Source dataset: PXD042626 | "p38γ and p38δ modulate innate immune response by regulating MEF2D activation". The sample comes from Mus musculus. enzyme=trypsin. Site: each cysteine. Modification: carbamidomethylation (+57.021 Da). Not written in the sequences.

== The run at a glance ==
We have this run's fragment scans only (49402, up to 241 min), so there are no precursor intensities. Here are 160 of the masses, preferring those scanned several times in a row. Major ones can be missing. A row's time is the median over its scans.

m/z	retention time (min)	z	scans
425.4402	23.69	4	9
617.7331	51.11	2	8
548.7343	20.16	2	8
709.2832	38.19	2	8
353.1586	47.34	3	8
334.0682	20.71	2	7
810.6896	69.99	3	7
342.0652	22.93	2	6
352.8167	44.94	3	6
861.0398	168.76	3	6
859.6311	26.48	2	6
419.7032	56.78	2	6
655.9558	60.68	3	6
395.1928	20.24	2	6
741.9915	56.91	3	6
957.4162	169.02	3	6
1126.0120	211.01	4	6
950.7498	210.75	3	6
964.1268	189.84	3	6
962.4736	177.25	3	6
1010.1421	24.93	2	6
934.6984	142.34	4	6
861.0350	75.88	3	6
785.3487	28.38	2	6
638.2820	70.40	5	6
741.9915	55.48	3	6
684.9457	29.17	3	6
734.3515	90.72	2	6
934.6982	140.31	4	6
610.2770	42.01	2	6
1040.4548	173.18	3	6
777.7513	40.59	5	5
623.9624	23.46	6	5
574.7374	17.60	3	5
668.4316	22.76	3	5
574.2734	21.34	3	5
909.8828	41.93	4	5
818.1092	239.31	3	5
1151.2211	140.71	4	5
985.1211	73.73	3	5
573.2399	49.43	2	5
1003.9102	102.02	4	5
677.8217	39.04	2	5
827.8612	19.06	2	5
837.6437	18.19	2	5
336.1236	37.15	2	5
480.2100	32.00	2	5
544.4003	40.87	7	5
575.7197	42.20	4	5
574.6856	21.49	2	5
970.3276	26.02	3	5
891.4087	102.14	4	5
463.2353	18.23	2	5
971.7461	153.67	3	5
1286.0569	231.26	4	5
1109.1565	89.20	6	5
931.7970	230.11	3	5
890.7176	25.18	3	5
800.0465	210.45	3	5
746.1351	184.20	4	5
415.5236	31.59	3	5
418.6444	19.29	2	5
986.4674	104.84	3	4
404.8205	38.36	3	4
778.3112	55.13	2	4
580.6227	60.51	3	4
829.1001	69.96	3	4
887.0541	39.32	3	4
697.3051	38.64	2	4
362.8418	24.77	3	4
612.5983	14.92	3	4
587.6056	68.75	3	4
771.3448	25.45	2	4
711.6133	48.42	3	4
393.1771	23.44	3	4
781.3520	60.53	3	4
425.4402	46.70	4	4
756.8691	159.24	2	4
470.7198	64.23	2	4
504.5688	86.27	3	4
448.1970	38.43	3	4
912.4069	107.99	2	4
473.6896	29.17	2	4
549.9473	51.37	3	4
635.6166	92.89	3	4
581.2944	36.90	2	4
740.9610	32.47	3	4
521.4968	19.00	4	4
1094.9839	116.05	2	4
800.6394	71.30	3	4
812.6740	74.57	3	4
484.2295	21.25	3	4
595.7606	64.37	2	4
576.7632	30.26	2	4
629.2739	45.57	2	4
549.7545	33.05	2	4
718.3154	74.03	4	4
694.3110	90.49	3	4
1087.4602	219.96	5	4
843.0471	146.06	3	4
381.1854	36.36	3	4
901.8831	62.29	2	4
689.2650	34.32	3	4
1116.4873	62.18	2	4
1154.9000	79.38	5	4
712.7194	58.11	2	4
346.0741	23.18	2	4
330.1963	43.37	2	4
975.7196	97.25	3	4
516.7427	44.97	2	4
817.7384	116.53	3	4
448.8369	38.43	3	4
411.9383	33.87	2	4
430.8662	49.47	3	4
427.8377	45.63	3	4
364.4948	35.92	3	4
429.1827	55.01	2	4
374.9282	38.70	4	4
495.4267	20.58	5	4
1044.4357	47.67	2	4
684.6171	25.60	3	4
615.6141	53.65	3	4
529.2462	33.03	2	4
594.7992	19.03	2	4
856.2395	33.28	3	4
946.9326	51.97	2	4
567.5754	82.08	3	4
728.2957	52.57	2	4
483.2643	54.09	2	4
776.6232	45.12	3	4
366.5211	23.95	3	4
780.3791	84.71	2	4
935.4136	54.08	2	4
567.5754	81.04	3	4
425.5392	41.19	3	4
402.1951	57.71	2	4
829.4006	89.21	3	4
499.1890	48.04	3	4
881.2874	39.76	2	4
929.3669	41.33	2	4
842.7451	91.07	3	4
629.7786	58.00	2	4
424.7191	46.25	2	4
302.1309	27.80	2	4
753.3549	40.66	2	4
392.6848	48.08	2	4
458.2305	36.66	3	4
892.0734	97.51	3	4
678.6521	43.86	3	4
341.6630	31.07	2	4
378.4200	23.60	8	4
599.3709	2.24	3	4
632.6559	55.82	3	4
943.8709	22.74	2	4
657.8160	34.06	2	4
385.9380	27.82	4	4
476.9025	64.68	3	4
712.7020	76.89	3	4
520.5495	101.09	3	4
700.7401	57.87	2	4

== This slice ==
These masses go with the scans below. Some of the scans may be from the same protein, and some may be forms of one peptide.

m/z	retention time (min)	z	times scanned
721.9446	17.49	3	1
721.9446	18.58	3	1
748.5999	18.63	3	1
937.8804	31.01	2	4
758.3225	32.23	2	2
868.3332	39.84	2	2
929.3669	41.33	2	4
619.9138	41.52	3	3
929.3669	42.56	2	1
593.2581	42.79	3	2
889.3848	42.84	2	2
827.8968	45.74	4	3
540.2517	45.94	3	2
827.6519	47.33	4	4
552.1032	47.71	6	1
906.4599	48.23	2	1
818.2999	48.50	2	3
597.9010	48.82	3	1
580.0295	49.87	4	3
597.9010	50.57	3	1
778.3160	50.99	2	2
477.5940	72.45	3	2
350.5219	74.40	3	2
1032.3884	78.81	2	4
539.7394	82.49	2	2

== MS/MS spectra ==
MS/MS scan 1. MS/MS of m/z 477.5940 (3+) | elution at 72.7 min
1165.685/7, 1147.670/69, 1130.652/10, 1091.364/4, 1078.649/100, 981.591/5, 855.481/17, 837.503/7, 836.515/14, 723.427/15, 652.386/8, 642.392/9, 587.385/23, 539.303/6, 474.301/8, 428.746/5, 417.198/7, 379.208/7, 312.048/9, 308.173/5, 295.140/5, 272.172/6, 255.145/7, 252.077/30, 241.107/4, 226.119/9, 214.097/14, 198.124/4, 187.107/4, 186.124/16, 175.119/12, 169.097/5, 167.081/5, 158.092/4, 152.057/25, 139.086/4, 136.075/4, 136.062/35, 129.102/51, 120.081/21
Proposed sequence: GKS(+79.97)PQLALRQPR
P(correct): 90%
What each peak is: 1078.649: y9; 1147.670: y10-98; 186.124: b2; 723.427: y6-17; 836.515: y7-17; 175.119: y1; 226.119: int. PQ; 652.386: y5-17; 255.145: b3-98; 539.303: y4-17; 272.172: y2; 169.097: b2-17; 981.591: y8; 198.124: int. PQ-28; 158.092: y1-17

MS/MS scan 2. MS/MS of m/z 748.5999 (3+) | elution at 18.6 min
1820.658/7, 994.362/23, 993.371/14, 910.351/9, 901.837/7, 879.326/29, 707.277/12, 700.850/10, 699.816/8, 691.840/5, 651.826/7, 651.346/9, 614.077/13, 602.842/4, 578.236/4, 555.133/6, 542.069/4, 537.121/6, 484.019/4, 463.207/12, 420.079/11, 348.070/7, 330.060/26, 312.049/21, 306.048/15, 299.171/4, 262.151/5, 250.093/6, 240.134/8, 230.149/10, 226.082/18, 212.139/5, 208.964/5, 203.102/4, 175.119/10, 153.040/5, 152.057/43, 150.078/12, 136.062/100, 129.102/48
Proposed sequence: TKS(+79.97)DES(+79.97)GEEKNGDEDCQR
P(correct): 65%
Other candidates: T(+79.97)KSDES(+79.97)GEEKNGDEDCQR (15%); T(+79.97)KS(+79.97)DESGEEKNGDEDCQR (10%)
What each peak is for the first candidate: 879.326: y7; 993.371: y8; 707.277: y5; 463.207: y3; 175.119: y1; 230.149: b2; 212.139: b2-18; 578.236: y4; 299.171: b3-98

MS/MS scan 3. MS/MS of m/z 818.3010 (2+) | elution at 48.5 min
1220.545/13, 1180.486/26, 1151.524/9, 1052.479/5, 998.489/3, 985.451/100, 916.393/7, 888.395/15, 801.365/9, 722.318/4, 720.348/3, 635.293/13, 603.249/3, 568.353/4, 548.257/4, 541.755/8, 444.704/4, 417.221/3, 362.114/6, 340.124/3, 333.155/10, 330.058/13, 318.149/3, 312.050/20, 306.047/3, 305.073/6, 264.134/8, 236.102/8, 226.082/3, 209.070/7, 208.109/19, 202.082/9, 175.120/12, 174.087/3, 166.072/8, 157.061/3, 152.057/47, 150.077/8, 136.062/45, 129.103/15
Proposed sequence: NSSS(+79.97)PPS(+79.97)PSSMNQR
P(correct): 65%
Other candidates: NSS(+79.97)SPPS(+79.97)PSSMNQR (20%); NSSS(+79.97)PPSPS(+79.97)SMNQR (5%)
What each peak is for the first candidate: 985.451: y9-98; 1180.486: y10; 888.395: y8-98; 635.293: y5; 175.120: y1; 202.082: b2; 801.365: y7-18; 541.755: y10-98(2+); 362.114: int. S(+79.97)PP; 722.318: y6; 444.704: y8-98(2+); 548.257: y4; 174.087: a2; 417.221: y3

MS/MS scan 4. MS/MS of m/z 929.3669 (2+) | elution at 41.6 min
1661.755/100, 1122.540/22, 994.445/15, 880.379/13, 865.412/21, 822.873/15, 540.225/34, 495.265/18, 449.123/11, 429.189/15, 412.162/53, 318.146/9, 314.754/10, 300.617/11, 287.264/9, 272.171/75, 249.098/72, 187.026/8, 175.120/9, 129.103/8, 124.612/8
Proposed sequence: (-17.03)-QHYQKETES(+79.97)APGS(+79.97)PR
P(correct): 50%
Other candidates: (-17.03)-QHYQKET(+79.97)ESAPGS(+79.97)PR (40%)
What each peak is for the first candidate: 272.171: y2; 249.098: b2; 412.162: b3; 540.225: b4; 495.265: y5-98; 429.189: int. HYQ; 880.379: precursor-98(2+); 175.120: y1

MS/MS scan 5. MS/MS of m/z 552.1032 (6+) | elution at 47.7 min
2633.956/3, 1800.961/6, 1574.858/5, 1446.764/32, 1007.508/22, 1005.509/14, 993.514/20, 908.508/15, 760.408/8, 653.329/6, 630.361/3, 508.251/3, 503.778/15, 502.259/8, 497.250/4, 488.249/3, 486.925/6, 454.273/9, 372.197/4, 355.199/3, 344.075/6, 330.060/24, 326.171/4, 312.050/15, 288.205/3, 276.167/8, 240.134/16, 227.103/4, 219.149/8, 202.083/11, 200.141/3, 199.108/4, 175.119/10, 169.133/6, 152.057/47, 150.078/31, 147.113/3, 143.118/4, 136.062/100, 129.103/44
Proposed sequence: SNAVS(+79.97)PTRNEENGAPEKPVEKPHEKPETR
P(correct): 80%
Other candidates: SNAVSPT(+79.97)RNEENGAPEKPVEKPHEKPETR (5%)
What each peak is for the first candidate: 1446.764: y12; 993.514: y8; 202.083: b2; 175.119: y1; 276.167: y2; 502.259: y4; 1800.961: y15; 1574.858: y13; 326.171: int. PVE; 372.197: int. TRN; 497.250: y8(2+); 630.361: y5; 488.249: y8-18(2+); 355.199: int. PEK

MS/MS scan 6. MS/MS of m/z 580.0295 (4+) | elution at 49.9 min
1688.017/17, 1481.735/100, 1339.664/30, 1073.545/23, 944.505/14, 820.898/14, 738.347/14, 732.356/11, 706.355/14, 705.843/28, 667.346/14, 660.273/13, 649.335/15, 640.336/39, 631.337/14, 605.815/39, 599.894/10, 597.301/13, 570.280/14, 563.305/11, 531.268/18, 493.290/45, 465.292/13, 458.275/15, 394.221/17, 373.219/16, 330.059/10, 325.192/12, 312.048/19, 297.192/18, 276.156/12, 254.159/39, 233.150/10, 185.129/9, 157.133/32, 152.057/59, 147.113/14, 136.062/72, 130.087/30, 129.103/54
Proposed sequence: RPAS(+79.97)VSSAAAEHEAREPSKEK
P(correct): 95%
What each peak is: 1481.735: y13; 129.103: y1-18; 493.290: b5-98; 605.815: y10(2+); 254.159: b2; 1339.664: y11; 130.087: y1-17; 705.843: y12(2+); 1073.545: y9; 394.221: b4-98; 944.505: y8; 147.113: y1; 667.346: b7-98; 597.301: y10-17(2+); 276.156: y2; 325.192: b3; 732.356: y13-18(2+)

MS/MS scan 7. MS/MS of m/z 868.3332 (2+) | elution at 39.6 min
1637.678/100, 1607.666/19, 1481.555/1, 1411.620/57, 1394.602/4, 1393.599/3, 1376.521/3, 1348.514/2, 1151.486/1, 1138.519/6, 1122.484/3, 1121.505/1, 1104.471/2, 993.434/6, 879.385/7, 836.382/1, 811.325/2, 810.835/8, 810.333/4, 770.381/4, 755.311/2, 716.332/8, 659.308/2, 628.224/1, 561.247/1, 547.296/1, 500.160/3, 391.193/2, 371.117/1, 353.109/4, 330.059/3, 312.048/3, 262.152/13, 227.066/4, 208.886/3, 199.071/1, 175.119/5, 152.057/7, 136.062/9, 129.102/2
Proposed sequence: (+42.01)-S(+79.97)DSGEQNYGERESR
P(correct): 98%
What each peak is: 1411.620: y12; 262.152: y2; 716.332: y6-17; 1138.519: y9; 993.434: y8-17; 175.119: y1; 1394.602: y12-17; 227.066: b2-98; 500.160: b5-98; 1393.599: y12-18; 391.193: y3; 659.308: y5-17; 755.311: y13-17(2+); 547.296: y4; 1121.505: y9-17; 371.117: b4-98; 628.224: b6-98; 561.247: y9-17(2+)

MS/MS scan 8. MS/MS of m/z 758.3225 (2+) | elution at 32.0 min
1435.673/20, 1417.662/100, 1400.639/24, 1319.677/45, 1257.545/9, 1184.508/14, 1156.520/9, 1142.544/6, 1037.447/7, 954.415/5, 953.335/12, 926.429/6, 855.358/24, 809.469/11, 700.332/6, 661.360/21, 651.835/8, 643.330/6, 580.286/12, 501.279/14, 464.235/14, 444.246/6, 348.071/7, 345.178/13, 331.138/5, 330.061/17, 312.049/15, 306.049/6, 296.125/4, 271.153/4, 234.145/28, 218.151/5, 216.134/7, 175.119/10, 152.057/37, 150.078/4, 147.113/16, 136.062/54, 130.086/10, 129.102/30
Proposed sequence: NRS(+79.97)AEEGEVTESK
P(correct): 90%
What each peak is: 129.102: y1-18; 234.145: y2; 855.358: b8-98; 147.113: y1; 464.235: y4; 1184.508: b11-98; 345.178: y3-18; 953.335: b8; 130.086: y1-17; 216.134: y2-18; 271.153: b2

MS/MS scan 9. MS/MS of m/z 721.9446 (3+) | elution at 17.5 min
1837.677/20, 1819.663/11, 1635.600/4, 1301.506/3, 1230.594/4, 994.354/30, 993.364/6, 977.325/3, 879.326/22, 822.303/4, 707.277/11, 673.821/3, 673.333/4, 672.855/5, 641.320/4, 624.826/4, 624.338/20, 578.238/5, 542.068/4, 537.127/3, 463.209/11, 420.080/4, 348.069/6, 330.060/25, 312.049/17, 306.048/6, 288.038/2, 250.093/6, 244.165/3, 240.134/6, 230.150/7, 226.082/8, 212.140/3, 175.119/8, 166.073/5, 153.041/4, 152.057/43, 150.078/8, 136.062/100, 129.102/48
Proposed sequence: TKS(+79.97)DESGEEKNGDEDCQR
P(correct): 55%
Other candidates: TKSDES(+79.97)GEEKNGDEDCQR (30%); T(+79.97)KSDESGEEKNGDEDCQR (5%)
What each peak is for the first candidate: 879.326: y7; 707.277: y5; 463.209: y3; 175.119: y1; 230.150: b2; 993.364: y8; 578.238: y4; 822.303: y6; 1635.600: y14-17; 212.140: b2-18

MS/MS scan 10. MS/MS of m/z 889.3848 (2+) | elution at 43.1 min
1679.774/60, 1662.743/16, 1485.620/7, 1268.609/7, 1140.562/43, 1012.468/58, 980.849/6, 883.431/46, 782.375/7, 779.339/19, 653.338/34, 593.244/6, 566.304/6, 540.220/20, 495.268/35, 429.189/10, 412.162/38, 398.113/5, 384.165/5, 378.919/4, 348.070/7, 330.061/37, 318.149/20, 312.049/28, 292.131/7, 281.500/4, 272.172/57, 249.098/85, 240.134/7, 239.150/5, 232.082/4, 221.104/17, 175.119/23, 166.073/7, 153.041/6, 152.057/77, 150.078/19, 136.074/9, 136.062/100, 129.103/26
Proposed sequence: (-17.03)-QHYQKETESAPGS(+79.97)PR
P(correct): 99%
What each peak is: 249.098: b2; 1012.468: y10-98; 272.172: y2; 883.431: y9-98; 1140.562: y11-98; 412.162: b3; 495.268: y5-98; 653.338: y7-98; 175.119: y1; 540.220: b4; 221.104: a2; 429.189: int. HYQ; 136.074: imm(Y); 782.375: y8-98; 292.131: int. YQ; 566.304: y6-98; 593.244: y5; 384.165: a3

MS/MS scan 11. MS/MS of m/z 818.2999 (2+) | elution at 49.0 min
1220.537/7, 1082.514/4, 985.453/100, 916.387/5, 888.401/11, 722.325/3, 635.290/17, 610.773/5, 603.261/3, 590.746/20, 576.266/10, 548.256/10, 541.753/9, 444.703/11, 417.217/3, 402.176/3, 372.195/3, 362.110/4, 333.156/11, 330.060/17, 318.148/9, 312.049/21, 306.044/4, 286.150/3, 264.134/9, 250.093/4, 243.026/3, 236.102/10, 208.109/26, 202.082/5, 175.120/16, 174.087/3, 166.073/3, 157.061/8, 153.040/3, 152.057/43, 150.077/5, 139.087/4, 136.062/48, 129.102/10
Proposed sequence: NSSS(+79.97)PPS(+79.97)PSSMNQR
P(correct): 70%
Other candidates: NSS(+79.97)SPPS(+79.97)PSSMNQR (25%)
What each peak is for the first candidate: 985.453: y9-98; 590.746: y10(2+); 635.290: y5; 175.120: y1; 444.703: y8-98(2+); 888.401: y8-98; 548.256: y4; 541.753: y10-98(2+); 202.082: b2; 362.110: int. S(+79.97)PP; 1082.514: y10-98; 174.087: a2; 417.217: y3; 722.325: y6; 286.150: y2-17

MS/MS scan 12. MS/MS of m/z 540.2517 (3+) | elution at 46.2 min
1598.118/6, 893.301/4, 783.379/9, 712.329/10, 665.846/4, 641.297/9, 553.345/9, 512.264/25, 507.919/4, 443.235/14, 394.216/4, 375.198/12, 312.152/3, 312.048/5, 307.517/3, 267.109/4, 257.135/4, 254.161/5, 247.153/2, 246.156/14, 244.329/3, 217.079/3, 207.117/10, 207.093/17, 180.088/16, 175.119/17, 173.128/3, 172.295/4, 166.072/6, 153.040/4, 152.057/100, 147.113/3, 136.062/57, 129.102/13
Proposed sequence: RPAS(+79.97)VSSAAAEHEAR
P(correct): 50%
Other candidates: RPASVS(+79.97)SAAAEHEAR (25%); RPASVSS(+79.97)AAAEHEAR (25%)
What each peak is for the first candidate: 512.264: y4; 175.119: y1; 246.156: y2; 375.198: y3; 712.329: y6; 641.297: y5; 783.379: y7; 254.161: b2; 394.216: b4-98; 312.152: y5-18(2+)

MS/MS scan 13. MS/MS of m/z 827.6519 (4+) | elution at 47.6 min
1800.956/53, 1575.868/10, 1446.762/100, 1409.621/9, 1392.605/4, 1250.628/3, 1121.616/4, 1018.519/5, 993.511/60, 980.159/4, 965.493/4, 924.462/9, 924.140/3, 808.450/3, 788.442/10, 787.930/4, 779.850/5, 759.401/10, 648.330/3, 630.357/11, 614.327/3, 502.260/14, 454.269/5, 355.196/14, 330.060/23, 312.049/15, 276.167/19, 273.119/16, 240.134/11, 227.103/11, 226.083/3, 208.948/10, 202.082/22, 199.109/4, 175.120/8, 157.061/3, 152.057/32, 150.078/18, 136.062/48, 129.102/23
Proposed sequence: SNAVS(+79.97)PTRNEENGAPEKPVEKPHEKPETR
P(correct): 85%
Other candidates: SNAVSPT(+79.97)RNEENGAPEKPVEKPHEKPETR (5%)
What each peak is for the first candidate: 1446.762: y12; 993.511: y8; 1800.956: y15; 202.082: b2; 276.167: y2; 273.119: b3; 502.260: y4; 355.196: int. PEK; 630.357: y5; 227.103: int. PE; 759.401: y6; 1409.621: b14-98; 175.120: y1; 787.930: y13(2+); 1121.616: y9; 199.109: int. PT

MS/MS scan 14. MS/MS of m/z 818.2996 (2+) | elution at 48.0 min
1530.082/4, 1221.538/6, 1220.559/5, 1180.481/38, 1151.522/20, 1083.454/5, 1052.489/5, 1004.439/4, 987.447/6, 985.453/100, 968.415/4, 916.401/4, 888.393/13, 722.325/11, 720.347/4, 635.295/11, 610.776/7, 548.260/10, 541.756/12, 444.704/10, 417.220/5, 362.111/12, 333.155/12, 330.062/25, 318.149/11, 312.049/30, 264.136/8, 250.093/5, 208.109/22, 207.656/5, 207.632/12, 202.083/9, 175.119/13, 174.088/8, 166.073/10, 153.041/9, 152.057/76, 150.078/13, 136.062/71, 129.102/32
Proposed sequence: NSSS(+79.97)PPS(+79.97)PSSMNQR
P(correct): 85%
Other candidates: NSS(+79.97)SPPS(+79.97)PSSMNQR (10%)
What each peak is for the first candidate: 985.453: y9-98; 1180.481: y10; 175.119: y1; 888.393: y8-98; 541.756: y10-98(2+); 362.111: int. S(+79.97)PP; 722.325: y6; 635.295: y5; 548.260: y4; 444.704: y8-98(2+); 202.083: b2; 174.088: a2; 417.220: y3

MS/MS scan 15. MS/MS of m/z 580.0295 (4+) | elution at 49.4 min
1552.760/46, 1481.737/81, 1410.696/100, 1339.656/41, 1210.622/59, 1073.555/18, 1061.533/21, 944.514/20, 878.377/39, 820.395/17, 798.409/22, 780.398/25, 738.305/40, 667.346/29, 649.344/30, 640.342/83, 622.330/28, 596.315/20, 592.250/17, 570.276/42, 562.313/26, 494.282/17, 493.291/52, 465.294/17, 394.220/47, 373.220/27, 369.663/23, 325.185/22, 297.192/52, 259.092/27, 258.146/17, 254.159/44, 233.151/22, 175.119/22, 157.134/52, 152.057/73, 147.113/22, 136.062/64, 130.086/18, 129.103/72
The same precursor as scan 6 and at about the same time. Shared peaks include that scan's b2, y1, y8, y9, y11 and y13.
Proposed sequence: RPAS(+79.97)VSSAAAEHEAREPSKEK
P(correct): 95%
What each peak is: 1410.696: y12; 1481.737: y13; 129.103: y1-18; 1210.622: y10; 493.291: b5-98; 394.220: b4-98; 1552.760: y14; 254.159: b2; 1339.656: y11; 667.346: b7-98; 147.113: y1; 944.514: y8; 130.086: y1-17; 1073.555: y9; 258.146: y2-18; 820.395: y15(2+)

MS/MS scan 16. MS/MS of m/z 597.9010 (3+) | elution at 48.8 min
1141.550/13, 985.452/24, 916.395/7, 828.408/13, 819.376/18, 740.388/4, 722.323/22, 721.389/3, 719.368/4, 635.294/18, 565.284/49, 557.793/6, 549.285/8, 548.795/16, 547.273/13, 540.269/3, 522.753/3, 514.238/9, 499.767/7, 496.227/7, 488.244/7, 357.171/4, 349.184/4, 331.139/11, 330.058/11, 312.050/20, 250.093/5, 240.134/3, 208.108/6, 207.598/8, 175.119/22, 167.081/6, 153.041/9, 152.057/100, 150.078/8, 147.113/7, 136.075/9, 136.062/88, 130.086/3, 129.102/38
Compared with scan 14, this peptide measures about 156.10 Da heavier. Shared peaks include scan 14's y1, y5 and y6.
Proposed sequence: RNSSS(+79.97)PPS(+79.97)PSSMNQR
P(correct): 60%
Other candidates: RNSS(+79.97)SPPS(+79.97)PSSMNQR (20%); RNS(+79.97)SSPPS(+79.97)PSSMNQR (10%)
What each peak is for the first candidate: 985.452: y9-98; 175.119: y1; 722.323: y6; 819.376: y7; 635.294: y5; 514.238: b5-98

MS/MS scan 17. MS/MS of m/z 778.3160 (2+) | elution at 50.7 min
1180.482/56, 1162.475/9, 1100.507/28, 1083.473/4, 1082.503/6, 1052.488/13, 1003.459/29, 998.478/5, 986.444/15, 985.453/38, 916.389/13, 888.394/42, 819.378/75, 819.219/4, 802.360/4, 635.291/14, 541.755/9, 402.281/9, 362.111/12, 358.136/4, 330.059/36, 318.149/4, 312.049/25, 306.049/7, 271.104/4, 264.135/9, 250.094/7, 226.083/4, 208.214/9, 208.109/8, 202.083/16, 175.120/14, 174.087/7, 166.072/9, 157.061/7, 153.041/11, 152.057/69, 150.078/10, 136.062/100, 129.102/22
Compared with scan 14, the neutral mass is about 79.97 Da lighter. The peaks in common include that scan's b2, y1, y5 and y10.
Proposed sequence: NSSSPPS(+79.97)PSSMNQR
P(correct): 90%
Other candidates: NSSS(+79.97)PPSPSSMNQR (10%)
What each peak is for the first candidate: 819.378: y7; 1180.482: y10; 888.394: y8-98; 985.453: y9-98; 202.083: b2; 175.120: y1; 635.291: y5; 362.111: int. PPS(+79.97); 541.755: y10-98(2+); 1162.475: y10-18; 174.087: a2; 1082.503: y10-98; 271.104: b3-18; 802.360: y7-17; 358.136: b4-18

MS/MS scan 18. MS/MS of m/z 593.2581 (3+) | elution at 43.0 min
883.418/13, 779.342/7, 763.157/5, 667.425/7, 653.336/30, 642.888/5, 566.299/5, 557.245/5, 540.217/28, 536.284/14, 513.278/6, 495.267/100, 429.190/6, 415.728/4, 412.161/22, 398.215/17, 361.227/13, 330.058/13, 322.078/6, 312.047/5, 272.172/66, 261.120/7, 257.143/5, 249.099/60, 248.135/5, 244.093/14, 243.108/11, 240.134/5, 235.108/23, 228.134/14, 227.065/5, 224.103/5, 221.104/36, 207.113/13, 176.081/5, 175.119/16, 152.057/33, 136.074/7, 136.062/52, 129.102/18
The same neutral mass as scan 10, in a different charge state and at about the same time. Shared peaks include that scan's b2, b3, b4, y1 and y2.
Proposed sequence: (-17.03)-QHYQKETESAPGS(+79.97)PR
P(correct): 95%
What each peak is: 495.267: y5-98; 272.172: y2; 249.099: b2; 221.104: a2; 653.336: y7-98; 540.217: b4; 412.161: b3; 398.215: y4-98; 175.119: y1; 883.418: y9-98; 779.342: b6-18; 136.074: imm(Y); 429.190: int. HYQ; 322.078: int. PGS(+79.97); 566.299: y6-98; 248.135: y5-98(2+)

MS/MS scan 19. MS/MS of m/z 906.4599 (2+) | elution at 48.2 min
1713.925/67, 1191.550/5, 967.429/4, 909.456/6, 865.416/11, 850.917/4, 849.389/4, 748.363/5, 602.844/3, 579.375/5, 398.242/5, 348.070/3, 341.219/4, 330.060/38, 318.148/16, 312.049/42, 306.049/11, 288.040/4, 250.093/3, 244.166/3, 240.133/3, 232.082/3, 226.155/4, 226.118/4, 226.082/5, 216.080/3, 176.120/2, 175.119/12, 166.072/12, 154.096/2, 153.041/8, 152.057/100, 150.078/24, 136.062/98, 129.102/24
Proposed sequence: KRKPS(+79.97)PEPEGEVGPPK
P(correct): 90%
What each peak is: 129.102: y1-18; 909.456: y9; 579.375: b5-98; 398.242: y4; 226.155: y2-18; 341.219: y3; 244.166: y2

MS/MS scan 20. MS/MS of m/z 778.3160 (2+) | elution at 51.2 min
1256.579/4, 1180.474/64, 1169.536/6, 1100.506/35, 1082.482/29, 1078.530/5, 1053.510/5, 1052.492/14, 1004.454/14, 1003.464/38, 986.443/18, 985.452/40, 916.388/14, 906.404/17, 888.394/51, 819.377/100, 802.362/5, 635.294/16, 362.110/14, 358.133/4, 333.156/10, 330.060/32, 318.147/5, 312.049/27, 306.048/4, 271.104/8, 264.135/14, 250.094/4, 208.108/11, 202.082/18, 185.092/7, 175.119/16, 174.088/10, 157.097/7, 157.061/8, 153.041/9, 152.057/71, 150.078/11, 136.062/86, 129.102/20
Same precursor as scan 17. A modification may sit on another residue here, which would move the fragments between the two sites. Shared peaks include scan 17's b2, y1, y5 and y7.
Proposed sequence: NSSS(+79.97)PPSPSSMNQR
P(correct): 90%
Other candidates: NSS(+79.97)SPPSPSSMNQR (5%)
What each peak is for the first candidate: 819.377: y7; 888.394: y8-18; 985.452: y9-18; 1003.464: y9; 1100.506: y10; 986.443: y9-17; 202.082: b2; 906.404: y8; 635.294: y5; 175.119: y1; 362.110: int. S(+79.97)PP; 174.088: a2; 271.104: b3-18; 157.097: int. PS-28; 185.092: int. PS; 1169.536: y11-98; 358.133: b4-98; 1256.579: y12-98

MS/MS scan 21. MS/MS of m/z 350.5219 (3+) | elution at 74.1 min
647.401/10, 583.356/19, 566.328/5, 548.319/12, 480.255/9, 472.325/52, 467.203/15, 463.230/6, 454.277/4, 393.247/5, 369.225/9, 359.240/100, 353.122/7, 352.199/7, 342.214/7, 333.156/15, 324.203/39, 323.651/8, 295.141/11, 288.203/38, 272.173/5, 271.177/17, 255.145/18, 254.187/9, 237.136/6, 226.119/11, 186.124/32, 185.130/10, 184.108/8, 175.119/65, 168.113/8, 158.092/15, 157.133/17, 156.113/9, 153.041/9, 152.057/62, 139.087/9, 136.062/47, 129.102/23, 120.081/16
Proposed sequence: GKS(+79.97)PQLALR
P(correct): 99%
What each peak is: 359.240: y3; 175.119: y1; 472.325: y4; 288.203: y2; 186.124: b2; 583.356: y5-17; 255.145: b3-98; 271.177: y2-17; 157.133: int. LA-28; 158.092: y1-17; 226.119: int. PQ; 185.130: int. LA; 480.255: b5-98; 168.113: b2-18; 353.122: b3; 352.199: b4-98; 342.214: y3-17

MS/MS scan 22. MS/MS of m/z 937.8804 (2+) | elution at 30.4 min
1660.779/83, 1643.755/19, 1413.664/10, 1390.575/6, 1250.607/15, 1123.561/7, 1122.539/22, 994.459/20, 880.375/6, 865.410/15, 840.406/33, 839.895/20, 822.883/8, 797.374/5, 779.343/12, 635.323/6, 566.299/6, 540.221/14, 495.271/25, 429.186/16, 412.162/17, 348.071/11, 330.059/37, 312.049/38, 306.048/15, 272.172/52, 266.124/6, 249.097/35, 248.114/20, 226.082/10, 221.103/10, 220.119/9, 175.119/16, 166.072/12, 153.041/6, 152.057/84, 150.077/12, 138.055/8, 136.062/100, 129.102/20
Proposed sequence: QHYQKETES(+79.97)APGS(+79.97)PR
P(correct): 45%
Other candidates: QHYQKET(+79.97)ESAPGS(+79.97)PR (45%)
What each peak is for the first candidate: 272.172: y2; 249.097: b2-17; 495.271: y5-98; 248.114: b2-18; 412.162: b3-17; 429.186: b3; 175.119: y1; 540.221: b4-17; 266.124: b2; 566.299: y6-98; 797.374: b6-17

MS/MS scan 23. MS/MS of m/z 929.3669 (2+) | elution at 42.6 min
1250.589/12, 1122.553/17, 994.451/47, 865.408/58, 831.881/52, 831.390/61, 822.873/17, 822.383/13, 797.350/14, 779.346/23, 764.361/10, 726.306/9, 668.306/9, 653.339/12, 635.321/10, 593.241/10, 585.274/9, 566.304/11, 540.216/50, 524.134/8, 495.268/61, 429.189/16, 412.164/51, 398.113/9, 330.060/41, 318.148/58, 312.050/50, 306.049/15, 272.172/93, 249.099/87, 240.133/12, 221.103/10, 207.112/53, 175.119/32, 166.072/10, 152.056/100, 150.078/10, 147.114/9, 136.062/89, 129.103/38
Relative to scan 10, this peptide measures about 79.96 Da heavier. The peaks in common include that scan's b2, b3, b4, y1, y2 and y5.
Proposed sequence: (-17.03)-QHYQKET(+79.97)ESAPGS(+79.97)PR
P(correct): 95%
What each peak is: 272.172: y2; 249.099: b2; 495.268: y5-98; 412.164: b3; 540.216: b4; 175.119: y1; 779.346: b6-18; 429.189: int. HYQ; 797.350: b6; 653.339: y7-98; 566.304: y6-98; 221.103: a2; 593.241: y5; 668.306: b5

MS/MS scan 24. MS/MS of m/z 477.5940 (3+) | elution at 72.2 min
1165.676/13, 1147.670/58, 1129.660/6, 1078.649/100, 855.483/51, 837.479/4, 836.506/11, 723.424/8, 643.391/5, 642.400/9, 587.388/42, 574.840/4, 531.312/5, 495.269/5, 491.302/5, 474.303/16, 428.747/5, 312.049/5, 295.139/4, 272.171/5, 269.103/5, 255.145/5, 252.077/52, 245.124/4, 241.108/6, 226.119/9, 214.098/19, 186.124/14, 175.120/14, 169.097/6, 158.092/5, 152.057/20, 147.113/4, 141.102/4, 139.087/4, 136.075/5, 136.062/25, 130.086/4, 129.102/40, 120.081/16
The same precursor as scan 1 and at about the same time. Shared peaks include that scan's b2, y1, y2 and y9.
Proposed sequence: GKS(+79.97)PQLALRQPR
P(correct): 90%
What each peak is: 1078.649: y9; 1147.670: y10-98; 175.120: y1; 186.124: b2; 836.506: y7-17; 723.424: y6-17; 169.097: b2-17; 158.092: y1-17; 255.145: b3-98; 491.302: y8(2+); 531.312: b10-98(2+); 272.171: y2

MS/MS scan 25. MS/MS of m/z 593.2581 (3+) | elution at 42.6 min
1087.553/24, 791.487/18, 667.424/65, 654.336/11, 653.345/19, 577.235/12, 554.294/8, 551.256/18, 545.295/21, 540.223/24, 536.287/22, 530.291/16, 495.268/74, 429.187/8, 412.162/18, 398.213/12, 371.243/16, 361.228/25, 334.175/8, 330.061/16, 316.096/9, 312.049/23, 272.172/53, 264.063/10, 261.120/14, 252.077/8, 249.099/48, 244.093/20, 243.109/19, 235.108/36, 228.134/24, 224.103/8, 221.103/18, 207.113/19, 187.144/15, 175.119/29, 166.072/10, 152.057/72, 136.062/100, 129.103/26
Same precursor as scan 18 and at about the same time. Recurring here: that scan's b2, b3, b4, y1 and y2.
Proposed sequence: (-17.03)-QHYQKETESAPGS(+79.97)PR
P(correct): 99%
What each peak is: 495.268: y5-98; 272.172: y2; 249.099: b2; 175.119: y1; 540.223: b4; 653.345: y7-98; 221.103: a2; 412.162: b3; 398.213: y4-98; 429.187: int. HYQ

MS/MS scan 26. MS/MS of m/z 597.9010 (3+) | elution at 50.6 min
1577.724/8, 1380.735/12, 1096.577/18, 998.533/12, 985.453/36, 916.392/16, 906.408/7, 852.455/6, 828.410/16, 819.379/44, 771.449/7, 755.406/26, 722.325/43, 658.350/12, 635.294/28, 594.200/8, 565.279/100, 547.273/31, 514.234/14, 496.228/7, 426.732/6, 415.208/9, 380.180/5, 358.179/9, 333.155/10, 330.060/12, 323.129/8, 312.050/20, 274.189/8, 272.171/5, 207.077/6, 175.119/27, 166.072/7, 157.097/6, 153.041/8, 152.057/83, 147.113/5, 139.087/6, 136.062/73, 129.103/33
Against scan 14, the neutral mass is about 156.10 Da heavier. The peaks in common include that scan's y1, y5 and y6.
Proposed sequence: RNSSS(+79.97)PPS(+79.97)PSSMNQR
P(correct): 55%
Other candidates: RNSS(+79.97)SPPS(+79.97)PSSMNQR (25%); RNSS(+79.97)S(+79.97)PPSPSSMNQR (10%)
What each peak is for the first candidate: 819.379: y7; 722.325: y6; 985.453: y9-98; 635.294: y5; 175.119: y1; 514.234: b5-98; 594.200: b5-18

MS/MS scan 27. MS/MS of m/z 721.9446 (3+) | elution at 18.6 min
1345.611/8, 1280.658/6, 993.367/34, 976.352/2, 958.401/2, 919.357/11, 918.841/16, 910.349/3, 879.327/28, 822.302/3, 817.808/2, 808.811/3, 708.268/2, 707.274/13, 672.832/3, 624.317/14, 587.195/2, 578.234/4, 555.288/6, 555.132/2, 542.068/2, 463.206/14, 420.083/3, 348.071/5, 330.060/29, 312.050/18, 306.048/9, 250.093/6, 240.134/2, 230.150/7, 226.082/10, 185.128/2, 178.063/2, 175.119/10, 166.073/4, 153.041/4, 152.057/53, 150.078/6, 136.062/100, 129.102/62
Proposed sequence: TKSDES(+79.97)GEEKNGDEDCQR
P(correct): 70%
Other candidates: TKS(+79.97)DESGEEKNGDEDCQR (25%)
What each peak is for the first candidate: 993.367: y8; 879.327: y7; 918.841: y16-98(2+); 463.206: y3; 707.274: y5; 175.119: y1; 230.150: b2; 578.234: y4; 822.302: y6; 976.352: y8-17; 817.808: y14-98(2+)

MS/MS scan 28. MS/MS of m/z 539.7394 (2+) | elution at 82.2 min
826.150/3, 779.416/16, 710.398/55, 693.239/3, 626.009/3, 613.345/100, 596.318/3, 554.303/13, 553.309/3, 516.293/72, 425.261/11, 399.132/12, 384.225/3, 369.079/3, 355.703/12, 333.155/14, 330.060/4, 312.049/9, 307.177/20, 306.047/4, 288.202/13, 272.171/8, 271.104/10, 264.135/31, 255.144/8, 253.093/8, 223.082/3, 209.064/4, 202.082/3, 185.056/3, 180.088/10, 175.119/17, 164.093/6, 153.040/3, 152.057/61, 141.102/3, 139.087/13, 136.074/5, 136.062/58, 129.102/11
Proposed sequence: NSS(+79.97)PPPFPR
P(correct): 99%
What each peak is: 613.345: y5; 516.293: y4; 710.398: y6; 307.177: y5(2+); 175.119: y1; 779.416: y7-98; 355.703: y6(2+); 271.104: b3-98; 272.171: y2; 255.144: y2-17; 202.082: b2; 596.318: y5-17; 185.056: b2-17; 369.079: b3

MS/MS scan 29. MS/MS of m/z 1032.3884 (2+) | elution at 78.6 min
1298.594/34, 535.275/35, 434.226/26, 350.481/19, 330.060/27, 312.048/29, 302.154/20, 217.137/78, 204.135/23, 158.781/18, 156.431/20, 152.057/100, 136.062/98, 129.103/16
Proposed sequence: MLGEDS(+79.97)DEEEEANTTEGK
P(correct): 50%
Other candidates: MLGEDSDEEEEANT(+79.97)TEGK (10%)
What each peak is for the first candidate: 217.137: a2; 535.275: y5; 434.226: y4; 204.135: y2; 302.154: b3; 129.103: y1-18

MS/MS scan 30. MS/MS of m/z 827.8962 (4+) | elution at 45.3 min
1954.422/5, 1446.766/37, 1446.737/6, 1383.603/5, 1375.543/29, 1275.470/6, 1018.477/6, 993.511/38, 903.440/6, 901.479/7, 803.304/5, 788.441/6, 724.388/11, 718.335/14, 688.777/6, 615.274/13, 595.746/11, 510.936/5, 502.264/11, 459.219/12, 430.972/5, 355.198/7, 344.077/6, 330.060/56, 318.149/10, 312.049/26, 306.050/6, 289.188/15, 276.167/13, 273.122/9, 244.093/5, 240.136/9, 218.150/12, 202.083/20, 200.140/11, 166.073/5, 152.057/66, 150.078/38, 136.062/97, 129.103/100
Compared with scan 13, the neutral mass is about 0.98 Da heavier. Recurring here: that scan's b2, b3, y2, y4, y8 and y12.
Proposed sequence: SNAVSPT(+79.97)RNEEN(+0.98)GAPEKPVEKPHEKPETR
P(correct): 75%
Other candidates: SNAVSPT(+79.97)RN(+0.98)EENGAPEKPVEKPHEKPETR (15%)
What each peak is for the first candidate: 993.511: y8; 1446.766: y12; 202.083: b2; 276.167: y2; 459.219: b5; 502.264: y4; 273.122: b3

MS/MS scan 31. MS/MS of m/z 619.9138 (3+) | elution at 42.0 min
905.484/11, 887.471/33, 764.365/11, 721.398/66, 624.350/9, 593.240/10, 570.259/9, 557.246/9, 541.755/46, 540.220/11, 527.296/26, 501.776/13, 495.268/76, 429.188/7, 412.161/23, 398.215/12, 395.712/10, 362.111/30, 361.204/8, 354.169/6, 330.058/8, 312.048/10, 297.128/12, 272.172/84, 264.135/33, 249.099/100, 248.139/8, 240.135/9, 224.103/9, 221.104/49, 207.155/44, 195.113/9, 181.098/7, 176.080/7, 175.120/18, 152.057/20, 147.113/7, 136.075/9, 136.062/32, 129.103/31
Same neutral mass as scan 23, in a different charge state. A modification may sit on another residue here, which would move the fragments between the two sites. Recurring here: scan 23's b2, b3, b4, y1, y2 and y5.
Proposed sequence: (-17.03)-QHYQKETES(+79.97)APGS(+79.97)PR
P(correct): 85%
Other candidates: (-17.03)-QHYQKET(+79.97)ESAPGS(+79.97)PR (15%)
What each peak is for the first candidate: 249.099: b2; 272.172: y2; 495.268: y5-98; 221.104: a2; 412.161: b3; 175.120: y1; 297.128: y5(2+); 398.215: y4-98; 540.220: b4; 593.240: y5; 136.075: imm(Y); 248.139: y5-98(2+); 429.188: int. HYQ

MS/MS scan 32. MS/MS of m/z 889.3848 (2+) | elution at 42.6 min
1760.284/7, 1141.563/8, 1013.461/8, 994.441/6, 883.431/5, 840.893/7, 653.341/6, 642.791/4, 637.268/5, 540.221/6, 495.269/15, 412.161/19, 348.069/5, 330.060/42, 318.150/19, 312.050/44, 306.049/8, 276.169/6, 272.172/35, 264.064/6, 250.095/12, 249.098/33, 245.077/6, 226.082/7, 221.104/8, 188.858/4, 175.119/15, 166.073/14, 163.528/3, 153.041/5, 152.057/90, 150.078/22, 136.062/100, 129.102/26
Same precursor as scan 10 and at about the same time. Recurring here: scan 10's b2, b3, b4, y1 and y2.
Proposed sequence: (-17.03)-QHYQKETESAPGS(+79.97)PR
P(correct): 98%
What each peak is: 272.172: y2; 249.098: b2; 412.161: b3; 495.269: y5-98; 175.119: y1; 221.104: a2; 653.341: y7-98; 540.221: b4; 883.431: y9-98

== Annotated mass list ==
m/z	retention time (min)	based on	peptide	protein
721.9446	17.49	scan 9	TKS(+79.97)DESGEEKNGDEDCQR (site uncertain)	Larp1
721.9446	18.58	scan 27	TKSDES(+79.97)GEEKNGDEDCQR (site uncertain)	Larp1
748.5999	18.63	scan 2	TKS(+79.97)DES(+79.97)GEEKNGDEDCQR (site uncertain)	Larp1
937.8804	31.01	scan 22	QHYQKETES(+79.97)APGS(+79.97)PR (site uncertain)	Larp1
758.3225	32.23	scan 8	NRS(+79.97)AEEGEVTESK	Tnks1bp1
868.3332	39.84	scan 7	(+42.01)-S(+79.97)DSGEQNYGERESR	Tra2b
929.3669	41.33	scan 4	(-17.03)-QHYQKETES(+79.97)APGS(+79.97)PR (site uncertain)	Larp1
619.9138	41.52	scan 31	(-17.03)-QHYQKETES(+79.97)APGS(+79.97)PR (site uncertain)	Larp1
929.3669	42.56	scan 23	(-17.03)-QHYQKET(+79.97)ESAPGS(+79.97)PR	Larp1
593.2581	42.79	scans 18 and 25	(-17.03)-QHYQKETESAPGS(+79.97)PR	Larp1
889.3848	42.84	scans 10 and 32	(-17.03)-QHYQKETESAPGS(+79.97)PR	Larp1
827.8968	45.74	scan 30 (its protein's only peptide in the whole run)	SNAVSPT(+79.97)RNEEN(+0.98)GAPEKPVEKPHEKPETR (uncertain)	Larp4 (rests on one peptide)
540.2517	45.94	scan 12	RPAS(+79.97)VSSAAAEHEAR (site uncertain)	Irf2bp2
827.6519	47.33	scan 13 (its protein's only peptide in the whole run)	SNAVS(+79.97)PTRNEENGAPEKPVEKPHEKPETR (site uncertain)	Larp4 (rests on one peptide)
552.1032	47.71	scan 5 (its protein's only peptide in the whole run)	SNAVS(+79.97)PTRNEENGAPEKPVEKPHEKPETR (site uncertain)	Larp4 (rests on one peptide)
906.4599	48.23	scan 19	KRKPS(+79.97)PEPEGEVGPPK	Irf2bp2
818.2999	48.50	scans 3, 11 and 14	NSSS(+79.97)PPS(+79.97)PSSMNQR (site uncertain)	Irf2bp2
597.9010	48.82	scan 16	RNSSS(+79.97)PPS(+79.97)PSSMNQR (site uncertain)	Irf2bp2
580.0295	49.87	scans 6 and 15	RPAS(+79.97)VSSAAAEHEAREPSKEK	Irf2bp2
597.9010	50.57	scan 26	RNSSS(+79.97)PPS(+79.97)PSSMNQR (site uncertain)	Irf2bp2
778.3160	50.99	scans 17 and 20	NSSS(+79.97)PPSPSSMNQR (site uncertain)	Irf2bp2
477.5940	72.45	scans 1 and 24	GKS(+79.97)PQLALRQPR	Ubxn6
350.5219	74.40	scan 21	GKS(+79.97)PQLALR	Ubxn6
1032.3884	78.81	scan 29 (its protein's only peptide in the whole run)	MLGEDS(+79.97)DEEEEANTTEGK (only a guess)	Slc4a1ap, if the peptide is right (rests on one peptide)
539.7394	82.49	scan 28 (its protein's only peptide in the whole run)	NSS(+79.97)PPPFPR	Ccdc125 (rests on one peptide)

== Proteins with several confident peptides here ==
- Scans 1, 21 and 24: 2 peptides of UBX domain-containing protein 6 (Ubxn6, Q99PL6). These scans cover residues 34-45 of its 442 residues.
- Scans 2, 4, 9, 10, 18, 22, 23, 25, 27, 31 and 32: 2 peptides of La-related protein 1 (Larp1, Q6ZQ58). These scans cover residues 196-213 and 486-500 of its 1072 residues.
- Scans 3, 6, 11, 12, 14, 15, 16, 17, 19, 20 and 26: 5 peptides of Interferon regulatory factor 2-binding protein 2 (Irf2bp2, E9Q1P8). These scans cover residues 223-243, 339-354 and 436-450 of its 570 residues.